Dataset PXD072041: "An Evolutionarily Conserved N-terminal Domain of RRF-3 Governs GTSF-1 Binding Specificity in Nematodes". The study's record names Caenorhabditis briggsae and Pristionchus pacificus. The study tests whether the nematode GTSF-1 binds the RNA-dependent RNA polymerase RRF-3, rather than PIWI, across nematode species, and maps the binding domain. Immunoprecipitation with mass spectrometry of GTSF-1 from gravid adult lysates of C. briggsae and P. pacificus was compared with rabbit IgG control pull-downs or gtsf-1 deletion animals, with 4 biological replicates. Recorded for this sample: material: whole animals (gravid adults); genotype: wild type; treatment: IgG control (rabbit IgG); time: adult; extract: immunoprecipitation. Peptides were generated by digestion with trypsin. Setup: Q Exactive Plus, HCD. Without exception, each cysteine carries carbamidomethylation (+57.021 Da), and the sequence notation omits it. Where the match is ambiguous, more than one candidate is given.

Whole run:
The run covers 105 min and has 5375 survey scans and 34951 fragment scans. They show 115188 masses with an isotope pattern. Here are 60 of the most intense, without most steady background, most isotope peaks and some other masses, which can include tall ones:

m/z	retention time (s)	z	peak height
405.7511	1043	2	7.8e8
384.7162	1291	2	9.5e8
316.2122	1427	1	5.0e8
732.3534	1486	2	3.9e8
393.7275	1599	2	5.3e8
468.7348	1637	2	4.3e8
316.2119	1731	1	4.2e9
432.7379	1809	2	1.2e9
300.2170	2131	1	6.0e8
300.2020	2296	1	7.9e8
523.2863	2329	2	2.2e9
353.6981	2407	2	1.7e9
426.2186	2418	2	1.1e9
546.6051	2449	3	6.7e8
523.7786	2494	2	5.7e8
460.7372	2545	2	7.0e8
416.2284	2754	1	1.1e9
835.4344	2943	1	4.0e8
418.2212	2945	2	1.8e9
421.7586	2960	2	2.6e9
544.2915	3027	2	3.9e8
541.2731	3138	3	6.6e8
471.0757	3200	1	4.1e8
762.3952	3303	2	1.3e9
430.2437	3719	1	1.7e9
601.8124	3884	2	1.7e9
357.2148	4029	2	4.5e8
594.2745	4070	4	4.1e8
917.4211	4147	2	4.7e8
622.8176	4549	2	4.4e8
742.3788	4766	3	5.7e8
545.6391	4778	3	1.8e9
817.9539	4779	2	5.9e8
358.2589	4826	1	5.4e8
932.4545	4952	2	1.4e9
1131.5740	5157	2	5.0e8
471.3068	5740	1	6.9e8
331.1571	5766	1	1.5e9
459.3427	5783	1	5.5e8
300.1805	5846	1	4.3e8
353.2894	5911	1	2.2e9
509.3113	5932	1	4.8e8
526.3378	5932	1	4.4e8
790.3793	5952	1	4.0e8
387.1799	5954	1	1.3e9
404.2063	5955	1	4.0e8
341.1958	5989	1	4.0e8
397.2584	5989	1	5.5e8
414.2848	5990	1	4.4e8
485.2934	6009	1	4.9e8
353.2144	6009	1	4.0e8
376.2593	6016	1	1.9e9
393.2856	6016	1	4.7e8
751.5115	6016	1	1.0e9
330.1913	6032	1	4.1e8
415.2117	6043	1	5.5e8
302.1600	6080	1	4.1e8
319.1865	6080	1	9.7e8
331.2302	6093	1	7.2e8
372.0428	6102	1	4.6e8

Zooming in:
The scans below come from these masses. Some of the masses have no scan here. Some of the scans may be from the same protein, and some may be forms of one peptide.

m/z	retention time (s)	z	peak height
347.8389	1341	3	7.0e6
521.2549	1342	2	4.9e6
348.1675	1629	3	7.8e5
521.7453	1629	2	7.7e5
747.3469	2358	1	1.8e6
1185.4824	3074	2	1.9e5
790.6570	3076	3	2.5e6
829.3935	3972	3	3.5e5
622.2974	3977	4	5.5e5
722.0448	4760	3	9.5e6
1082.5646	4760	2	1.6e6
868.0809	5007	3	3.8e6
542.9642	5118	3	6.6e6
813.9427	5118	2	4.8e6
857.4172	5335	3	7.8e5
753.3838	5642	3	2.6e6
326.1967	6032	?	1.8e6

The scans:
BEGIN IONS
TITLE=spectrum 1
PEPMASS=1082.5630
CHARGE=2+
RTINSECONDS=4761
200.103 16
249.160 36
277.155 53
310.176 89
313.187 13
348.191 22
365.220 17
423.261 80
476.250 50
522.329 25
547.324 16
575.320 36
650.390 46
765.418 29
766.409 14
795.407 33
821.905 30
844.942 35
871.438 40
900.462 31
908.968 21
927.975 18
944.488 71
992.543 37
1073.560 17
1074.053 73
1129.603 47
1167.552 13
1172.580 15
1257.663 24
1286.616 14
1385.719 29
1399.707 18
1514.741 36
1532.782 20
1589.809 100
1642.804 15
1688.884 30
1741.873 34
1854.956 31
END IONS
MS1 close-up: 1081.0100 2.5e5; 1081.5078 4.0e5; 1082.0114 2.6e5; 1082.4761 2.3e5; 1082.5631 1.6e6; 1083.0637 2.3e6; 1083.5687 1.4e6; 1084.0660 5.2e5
Fragment assignments:
310.176	y2 +YK
423.261	y3 +L
522.329	y4 +V
650.390	y5 +Q
765.418	y6 +D
992.543	y8 +NI
1129.603	y9 +H
1257.663	y10 +Q
1385.719	y11 +Q
1532.782	y12 +F
1589.809	y13 +G
795.407	y13(2+)
1688.884	y14 +V
844.942	y14(2+)
908.968	y15(2+) +Q
944.488	y16(2+) +A
277.155	b2 +YL
348.191	b3 +A
476.250	b4 +Q
575.320	b5 +V
1172.580	b10
1286.616	b11 +N
1399.707	b12 +I
1514.741	b13 +D
1642.804	b14 +Q
821.905	b14(2+)
1741.873	b15 +V
871.438	b15(2+)
1854.956	b16 +L
927.975	b16(2+)
900.462	y15-17(2+)
249.160	a2
547.324	a5
1073.560	precursor-18(2+)
1074.053	precursor-17(2+)
200.103	internal-AQ
313.187	internal-LAQ
Match: YLAQVGFQQHNIDQVLYK
Reliability: 0.99

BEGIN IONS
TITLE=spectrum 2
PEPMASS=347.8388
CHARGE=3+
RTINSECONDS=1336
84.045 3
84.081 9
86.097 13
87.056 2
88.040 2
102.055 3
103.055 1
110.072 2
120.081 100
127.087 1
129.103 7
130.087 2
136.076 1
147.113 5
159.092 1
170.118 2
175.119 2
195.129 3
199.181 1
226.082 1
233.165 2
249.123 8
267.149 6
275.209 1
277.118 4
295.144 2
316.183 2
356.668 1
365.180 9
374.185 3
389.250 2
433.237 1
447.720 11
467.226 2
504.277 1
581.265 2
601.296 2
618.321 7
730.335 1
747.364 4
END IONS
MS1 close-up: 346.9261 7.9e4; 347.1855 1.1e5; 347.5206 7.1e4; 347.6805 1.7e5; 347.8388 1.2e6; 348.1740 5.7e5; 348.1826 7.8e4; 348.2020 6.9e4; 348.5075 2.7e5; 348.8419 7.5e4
Fragment assignments:
147.113	y1 +K
275.209	y2 +K
389.250	y3 +N
195.129	y3(2+)
504.277	y4 +D
618.321	y5 +N
747.364	y6 +E
374.185	y6(2+)
447.720	y7(2+) +F
295.144	b2 +FF
129.103	y1-18
130.087	y1-17
601.296	y5-17
730.335	y6-17
365.180	y6-18(2+)
267.149	a2
249.123	internal-FE-28
277.118	internal-FE
84.045	E-18 immonium
84.081	K-17 immonium
87.056	N immonium
88.040	D immonium
102.055	E immonium
120.081	F immonium
Match: FFENDNKK
Reliability: 0.99

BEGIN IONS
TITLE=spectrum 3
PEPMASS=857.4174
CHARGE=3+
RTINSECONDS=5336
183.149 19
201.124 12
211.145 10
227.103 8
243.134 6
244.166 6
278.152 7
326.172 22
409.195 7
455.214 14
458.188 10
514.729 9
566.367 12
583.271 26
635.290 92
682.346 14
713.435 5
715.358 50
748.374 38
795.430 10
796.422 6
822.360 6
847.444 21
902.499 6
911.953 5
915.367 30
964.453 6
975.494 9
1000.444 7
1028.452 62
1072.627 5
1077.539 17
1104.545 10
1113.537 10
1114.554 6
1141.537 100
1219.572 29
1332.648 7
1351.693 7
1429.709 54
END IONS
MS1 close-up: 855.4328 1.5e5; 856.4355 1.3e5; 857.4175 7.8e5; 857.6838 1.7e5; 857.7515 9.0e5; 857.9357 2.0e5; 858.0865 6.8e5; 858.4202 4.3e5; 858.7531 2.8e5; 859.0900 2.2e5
Fragment assignments:
278.152	y2 +MK
409.195	y3 +M
635.290	y5 +PE
748.374	y6 +I
847.444	y7 +V
975.494	y8 +Q
1104.545	y9 +E
1219.572	y10 +D
1332.648	y11 +I
1429.709	y12 +P
715.358	y12(2+)
915.367	b7
458.188	b7(2+)
1028.452	b8 +L
514.729	b8(2+)
1141.537	b9 +L
964.453	b8-64
1077.539	b9-64
1113.537	a9
183.149	internal-LP-28
211.145	internal-LP
227.103	internal-PE
326.172	internal-PID
455.214	internal-PIDE
583.271	internal-PIDEQ
682.346	internal-PIDEQV
Match: FRDM(ox)DYALLPIDEQVIPEMMK
Reliability: 0.99

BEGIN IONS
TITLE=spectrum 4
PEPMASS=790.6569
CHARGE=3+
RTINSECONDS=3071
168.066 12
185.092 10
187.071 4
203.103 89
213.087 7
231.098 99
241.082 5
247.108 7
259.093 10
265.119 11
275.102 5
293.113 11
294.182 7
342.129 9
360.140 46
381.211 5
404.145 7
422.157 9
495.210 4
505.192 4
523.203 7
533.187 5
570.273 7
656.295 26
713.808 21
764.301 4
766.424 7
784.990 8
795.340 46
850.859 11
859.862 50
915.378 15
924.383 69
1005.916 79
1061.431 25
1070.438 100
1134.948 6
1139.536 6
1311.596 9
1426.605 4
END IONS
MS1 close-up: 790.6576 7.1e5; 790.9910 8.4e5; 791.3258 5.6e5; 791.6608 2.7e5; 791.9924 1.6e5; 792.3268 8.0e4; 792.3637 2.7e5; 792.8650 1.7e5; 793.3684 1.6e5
Fragment assignments:
294.182	y2 +FK
381.211	y3 +S
766.424	y6 +RQT
1139.536	y9 +EED
570.273	y9(2+)
656.295	y11(2+) +GD
1426.605	y12 +D
713.808	y12(2+)
795.340	y13(2+) +Y
859.862	y14(2+) +E
924.383	y15(2+) +E
1005.916	y16(2+) +Y
1070.438	y17(2+) +E
1134.948	y18(2+) +E
231.098	b2 +TE
360.140	b3 +E
523.203	b4 +Y
850.859	y14-18(2+)
915.378	y15-18(2+)
1061.431	y17-18(2+)
213.087	b2-18
342.129	b3-18
505.192	b4-18
203.103	a2
495.210	a4
241.082	internal-EE-18
259.093	internal-EE
265.119	internal-EY-28
275.102	internal-EY-18
293.113	internal-EY
404.145	internal-EEY-18
422.157	internal-EEY
Match: TEEYEEYDGDEEDRQTSFK
Reliability: 0.99

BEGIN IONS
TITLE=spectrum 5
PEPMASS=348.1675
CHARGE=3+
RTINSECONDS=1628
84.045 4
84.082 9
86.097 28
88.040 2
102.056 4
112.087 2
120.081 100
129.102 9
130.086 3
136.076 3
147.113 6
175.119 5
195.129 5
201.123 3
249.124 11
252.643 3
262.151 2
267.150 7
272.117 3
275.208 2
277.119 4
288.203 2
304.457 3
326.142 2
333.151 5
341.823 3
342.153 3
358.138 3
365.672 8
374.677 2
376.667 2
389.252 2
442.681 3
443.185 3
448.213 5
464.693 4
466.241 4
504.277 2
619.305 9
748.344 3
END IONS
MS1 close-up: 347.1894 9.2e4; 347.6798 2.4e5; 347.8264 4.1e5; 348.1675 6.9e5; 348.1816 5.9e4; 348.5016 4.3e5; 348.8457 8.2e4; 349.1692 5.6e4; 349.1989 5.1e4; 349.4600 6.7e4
Relative to scan 2, the neutral mass is about 0.99 Da heavier. The peaks in common include that scan's y1, y2, y3, y3(2+) and y4. Moved by the same mass, divided by the ion's charge: that scan's y5 to 619.305, y6 to 748.344, y6(2+) to 374.677, y7(2+) to 448.213.
Fragment assignments:
147.113	y1 +K
275.208	y2 +K
389.252	y3 +N
195.129	y3(2+)
504.277	y4 +D
252.643	y4(2+)
619.305	y5 +N(deam)
748.344	y6 +E
374.677	y6(2+)
448.213	y7(2+) +F
129.102	y1-18
130.086	y1-17
365.672	y6-18(2+)
267.150	a2
249.124	internal-FE-28
277.119	internal-FE
84.045	E-18 immonium
84.082	K-17 immonium
88.040	D immonium
102.056	E immonium
120.081	F immonium
Match: FFEN(deam)DNKK
Reliability: 0.99

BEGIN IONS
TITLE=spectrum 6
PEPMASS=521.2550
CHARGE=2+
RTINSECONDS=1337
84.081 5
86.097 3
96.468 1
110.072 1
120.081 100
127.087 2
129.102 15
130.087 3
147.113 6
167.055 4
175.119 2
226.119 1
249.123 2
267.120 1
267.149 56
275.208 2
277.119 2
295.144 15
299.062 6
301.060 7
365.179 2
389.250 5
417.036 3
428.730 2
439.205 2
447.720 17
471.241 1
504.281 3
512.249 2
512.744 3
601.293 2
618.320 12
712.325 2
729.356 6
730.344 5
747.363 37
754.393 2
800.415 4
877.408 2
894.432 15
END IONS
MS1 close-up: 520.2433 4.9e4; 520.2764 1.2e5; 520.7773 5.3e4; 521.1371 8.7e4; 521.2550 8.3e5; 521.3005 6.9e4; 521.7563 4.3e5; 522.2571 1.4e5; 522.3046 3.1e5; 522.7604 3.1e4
Same neutral mass as scan 2, at another charge and at about the same time. The peaks in common include scan 2's b2, y1, y2, y3, y4, y5, y6 and y7(2+).
Fragment assignments:
147.113	y1 +K
275.208	y2 +K
389.250	y3 +N
504.281	y4 +D
618.320	y5 +N
747.363	y6 +E
894.432	y7 +F
447.720	y7(2+)
295.144	b2 +FF
129.102	y1-18
130.087	y1-17
601.293	y5-17
729.356	y6-18
730.344	y6-17
365.179	y6-18(2+)
877.408	y7-17
439.205	y7-17(2+)
267.149	a2
512.249	precursor-18(2+)
512.744	precursor-17(2+)
249.123	internal-FE-28
277.119	internal-FE
84.081	K-17 immonium
120.081	F immonium
Match: FFENDNKK
Reliability: 0.99

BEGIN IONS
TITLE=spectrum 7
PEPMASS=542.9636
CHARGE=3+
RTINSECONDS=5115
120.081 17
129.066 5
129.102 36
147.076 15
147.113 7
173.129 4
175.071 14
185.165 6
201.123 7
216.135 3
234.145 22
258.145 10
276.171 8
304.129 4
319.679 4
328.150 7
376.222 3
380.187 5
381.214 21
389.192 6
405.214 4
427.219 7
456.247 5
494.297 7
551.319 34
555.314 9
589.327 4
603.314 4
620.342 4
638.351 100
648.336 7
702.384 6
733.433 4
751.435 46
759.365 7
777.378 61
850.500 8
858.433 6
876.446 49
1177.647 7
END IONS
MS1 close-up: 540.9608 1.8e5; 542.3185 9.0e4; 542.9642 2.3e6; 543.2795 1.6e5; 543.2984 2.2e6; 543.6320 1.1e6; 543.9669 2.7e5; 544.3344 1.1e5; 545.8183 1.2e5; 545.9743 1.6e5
Fragment assignments:
147.113	y1 +K
234.145	y2 +S
381.214	y3 +F
494.297	y4 +L
551.319	y5 +G
638.351	y6 +S
319.679	y6(2+)
751.435	y7 +L
376.222	y7(2+)
850.500	y8 +V
1177.647	y11 +PTE
589.327	y11(2+)
175.071	b2 +SS
648.336	b6
777.378	b7 +E
389.192	b7(2+)
876.446	b8 +V
129.102	y1-18
216.135	y2-18
620.342	y6-18
304.129	b3-18
759.365	b7-18
380.187	b7-18(2+)
858.433	b8-18
147.076	a2
173.129	internal-LS-28
201.123	internal-LS
258.145	internal-LSG
276.171	internal-FK
328.150	internal-PTE
405.214	internal-SGLF
427.219	internal-PTEV
456.247	internal-KPTE
120.081	F immonium
Match: SSFKPTEVLSGLFSK
Reliability: 0.99

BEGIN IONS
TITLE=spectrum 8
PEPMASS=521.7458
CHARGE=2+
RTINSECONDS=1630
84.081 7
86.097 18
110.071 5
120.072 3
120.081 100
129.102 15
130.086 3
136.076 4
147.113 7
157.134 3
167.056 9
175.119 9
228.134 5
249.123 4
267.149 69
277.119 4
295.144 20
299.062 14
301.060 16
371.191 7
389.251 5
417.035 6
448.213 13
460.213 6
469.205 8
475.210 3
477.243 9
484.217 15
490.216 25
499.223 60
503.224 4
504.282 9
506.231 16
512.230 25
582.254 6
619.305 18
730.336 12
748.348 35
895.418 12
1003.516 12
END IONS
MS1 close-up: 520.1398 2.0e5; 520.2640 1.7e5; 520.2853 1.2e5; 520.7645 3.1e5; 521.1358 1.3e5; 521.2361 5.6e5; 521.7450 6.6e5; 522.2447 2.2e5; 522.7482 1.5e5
Same neutral mass as scan 5, in a different charge state and at about the same time. Recurring here: that scan's y1, y3, y4, y5, y6 and y7(2+).
Fragment assignments:
147.113	y1 +K
389.251	y3 +NK
504.282	y4 +D
619.305	y5 +N(deam)
748.348	y6 +E
895.418	y7 +F
448.213	y7(2+)
295.144	b2 +FF
129.102	y1-18
130.086	y1-17
730.336	y6-18
267.149	a2
249.123	internal-FE-28
277.119	internal-FE
84.081	K-17 immonium
120.081	F immonium
Match: FFEN(deam)DNKK
Reliability: 0.99

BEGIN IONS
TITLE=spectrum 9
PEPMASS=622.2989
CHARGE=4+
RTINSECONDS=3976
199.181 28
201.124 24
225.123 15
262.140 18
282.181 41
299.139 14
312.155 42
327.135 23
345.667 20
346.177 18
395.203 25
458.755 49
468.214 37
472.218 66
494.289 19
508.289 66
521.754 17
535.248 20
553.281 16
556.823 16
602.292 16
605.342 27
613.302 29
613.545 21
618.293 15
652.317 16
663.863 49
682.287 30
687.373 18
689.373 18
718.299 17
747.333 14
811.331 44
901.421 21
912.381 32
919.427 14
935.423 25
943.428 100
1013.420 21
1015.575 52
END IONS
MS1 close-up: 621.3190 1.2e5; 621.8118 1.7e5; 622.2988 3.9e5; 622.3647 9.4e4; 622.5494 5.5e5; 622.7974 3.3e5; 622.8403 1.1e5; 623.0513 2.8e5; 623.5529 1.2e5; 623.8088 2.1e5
Fragment assignments:
262.140	y2 +DK
535.248	y4 +SW
682.287	y5 +M(ox)
811.331	y6 +E
912.381	y7 +T
1013.420	y8 +T
689.373	b6
458.755	b8(2+) +IN
1015.575	b9 +V
508.289	b9(2+)
663.863	b12(2+) +PVD
618.293	y5-64
747.333	y6-64
199.181	a2
312.155	internal-PVD
Match: LLHSTHINVPVDM(ox)TTEM(ox)SWDK
Reliability: 0.99

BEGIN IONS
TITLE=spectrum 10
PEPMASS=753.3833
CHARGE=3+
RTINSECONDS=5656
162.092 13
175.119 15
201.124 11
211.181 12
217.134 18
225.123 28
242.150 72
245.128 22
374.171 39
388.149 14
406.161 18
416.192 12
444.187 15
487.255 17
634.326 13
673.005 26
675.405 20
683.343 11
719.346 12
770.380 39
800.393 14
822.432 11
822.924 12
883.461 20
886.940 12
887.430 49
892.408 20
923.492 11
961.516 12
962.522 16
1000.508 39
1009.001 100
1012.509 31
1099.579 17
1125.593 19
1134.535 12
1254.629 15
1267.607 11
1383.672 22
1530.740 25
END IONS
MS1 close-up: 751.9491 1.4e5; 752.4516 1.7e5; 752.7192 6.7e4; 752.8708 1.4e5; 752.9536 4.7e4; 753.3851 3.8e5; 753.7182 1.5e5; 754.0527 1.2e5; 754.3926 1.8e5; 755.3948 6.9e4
Fragment assignments:
175.119	y1 +R
683.343	y5
770.380	y6 +S
883.461	y7 +L
1012.509	y8 +E
1125.593	y9 +I
1254.629	y10 +E
1383.672	y11 +E
1530.740	y12 +F
822.432	y13(2+) +L
886.940	y14(2+) +E
1009.001	y16(2+) +PF
673.005	y16(3+)
242.150	b2 +IQ
225.123	b2-17
201.124	internal-LS
217.134	internal-PF-28
245.128	internal-PF
374.171	internal-PFE
388.149	internal-FEE-18
406.161	internal-FEE
487.255	internal-PFEL
634.326	internal-PFELF
Match: IQPFELFEEIELSEEHLR
Reliability: 0.99

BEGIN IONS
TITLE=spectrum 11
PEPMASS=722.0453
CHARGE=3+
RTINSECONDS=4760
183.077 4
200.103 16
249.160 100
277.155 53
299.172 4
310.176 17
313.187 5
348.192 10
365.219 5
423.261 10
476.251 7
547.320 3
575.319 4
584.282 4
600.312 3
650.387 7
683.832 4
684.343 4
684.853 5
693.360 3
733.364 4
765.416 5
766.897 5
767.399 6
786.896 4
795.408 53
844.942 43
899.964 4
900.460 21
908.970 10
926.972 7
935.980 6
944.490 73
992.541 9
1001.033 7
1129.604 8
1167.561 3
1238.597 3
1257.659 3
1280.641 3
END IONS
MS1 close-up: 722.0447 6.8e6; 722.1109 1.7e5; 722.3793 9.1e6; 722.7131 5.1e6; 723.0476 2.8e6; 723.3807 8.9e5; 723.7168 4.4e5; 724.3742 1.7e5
The same neutral mass as scan 1, in a different charge state and at about the same time. Recurring here: scan 1's y6, y8, y9, y10, y13(2+), y14(2+), y15(2+) and y16(2+).
Fragment assignments:
310.176	y2 +YK
423.261	y3 +L
650.387	y5 +QV
765.416	y6 +D
992.541	y8 +NI
1129.604	y9 +H
1257.659	y10 +Q
693.360	y11(2+) +Q
766.897	y12(2+) +F
795.408	y13(2+) +G
844.942	y14(2+) +V
908.970	y15(2+) +Q
944.490	y16(2+) +A
1001.033	y17(2+) +L
277.155	b2 +YL
348.192	b3 +A
476.251	b4 +Q
575.319	b5 +V
684.853	y11-17(2+)
786.896	y13-17(2+)
899.964	y15-18(2+)
900.460	y15-17(2+)
935.980	y16-17(2+)
249.160	a2
547.320	a5
200.103	internal-AQ
299.172	internal-AQV
313.187	internal-LAQ
767.399	y12(2+)+i
Match: YLAQVGFQQHNIDQVLYK
Reliability: 0.99

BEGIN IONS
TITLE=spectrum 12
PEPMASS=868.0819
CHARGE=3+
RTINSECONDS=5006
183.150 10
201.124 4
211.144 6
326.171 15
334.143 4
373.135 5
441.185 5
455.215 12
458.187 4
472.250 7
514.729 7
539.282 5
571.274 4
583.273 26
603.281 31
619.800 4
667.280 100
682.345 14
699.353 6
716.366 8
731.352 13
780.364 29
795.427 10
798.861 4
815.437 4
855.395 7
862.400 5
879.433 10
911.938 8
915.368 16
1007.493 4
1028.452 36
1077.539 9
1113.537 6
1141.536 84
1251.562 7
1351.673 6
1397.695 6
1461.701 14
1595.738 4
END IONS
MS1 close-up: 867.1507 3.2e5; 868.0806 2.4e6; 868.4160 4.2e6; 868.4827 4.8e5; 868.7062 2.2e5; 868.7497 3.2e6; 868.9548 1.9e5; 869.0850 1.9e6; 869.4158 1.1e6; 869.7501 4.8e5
Fragment assignments:
441.185	y3 +M(diox)MK
667.280	y5 +PE
334.143	y5(2+)
780.364	y6 +I
879.433	y7 +V
1007.493	y8 +Q
1251.562	y10 +DE
1461.701	y12 +PI
731.352	y12(2+)
915.368	b7
458.187	b7(2+)
1028.452	b8 +L
514.729	b8(2+)
1141.536	b9 +L
571.274	b9(2+)
619.800	b10(2+) +P
1351.673	b11 +I
1595.738	b13 +DE
862.400	b14(2+) +Q
911.938	b15(2+) +V
1077.539	b9-64
1113.537	a9
183.150	internal-LP-28
211.144	internal-LP
326.171	internal-PID
373.135	internal-DEQ
455.215	internal-PIDE
583.273	internal-PIDEQ
682.345	internal-PIDEQV
Match: FRDM(ox)DYALLPIDEQVIPEM(diox)MK
Reliability: 0.45
Could also be: FRDM(ox)DYALLPIDEQVIPEMM(diox)K (0.45)

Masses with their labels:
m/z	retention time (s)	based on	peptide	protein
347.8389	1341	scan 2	FFENDNKK	Vitellogenin domain-containing protein (A0A2A6B338)
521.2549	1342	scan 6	FFENDNKK	Vitellogenin domain-containing protein (A0A2A6B338)
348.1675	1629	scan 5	FFEN(deam)DNKK	Vitellogenin domain-containing protein (A0A2A6B338)
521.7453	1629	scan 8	FFEN(deam)DNKK	Vitellogenin domain-containing protein (A0A2A6B338)
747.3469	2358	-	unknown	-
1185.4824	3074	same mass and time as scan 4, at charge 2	TEEYEEYDGDEEDRQTSFK	Vitellogenin domain-containing protein (A0A2A6B338)
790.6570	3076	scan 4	TEEYEEYDGDEEDRQTSFK	Vitellogenin domain-containing protein (A0A2A6B338)
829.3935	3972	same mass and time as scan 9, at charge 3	LLHSTHINVPVDM(ox)TTEM(ox)SWDK	Vitellogenin domain-containing protein (A0A2A6B338)
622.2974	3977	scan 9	LLHSTHINVPVDM(ox)TTEM(ox)SWDK	Vitellogenin domain-containing protein (A0A2A6B338)
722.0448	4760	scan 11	YLAQVGFQQHNIDQVLYK	Vitellogenin domain-containing protein (A0A2A6B338)
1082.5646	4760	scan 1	YLAQVGFQQHNIDQVLYK	Vitellogenin domain-containing protein (A0A2A6B338)
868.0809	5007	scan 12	FRDM(ox)DYALLPIDEQVIPEM(diox)MK (site uncertain)	Vitellogenin domain-containing protein (A0A2A6B338)
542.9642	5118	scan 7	SSFKPTEVLSGLFSK	Vitellogenin domain-containing protein (A0A2A6B338)
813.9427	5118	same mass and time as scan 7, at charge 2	SSFKPTEVLSGLFSK	Vitellogenin domain-containing protein (A0A2A6B338)
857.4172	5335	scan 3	FRDM(ox)DYALLPIDEQVIPEMMK	Vitellogenin domain-containing protein (A0A2A6B338)
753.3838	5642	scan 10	IQPFELFEEIELSEEHLR	Vitellogenin domain-containing protein (A0A2A6B338)
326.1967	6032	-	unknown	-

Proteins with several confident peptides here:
- Scans 1, 2, 3, 4, 5, 6, 7, 8, 9, 10, 11 and 12: 7 peptides of Vitellogenin domain-containing protein (WBGene00100067, A0A2A6B338, Pristionchus pacificus). These scans cover residues 104-121, 681-698, 718-732, 753-773, 881-901, 1038-1045 and 1049-1067 of its 1195 residues.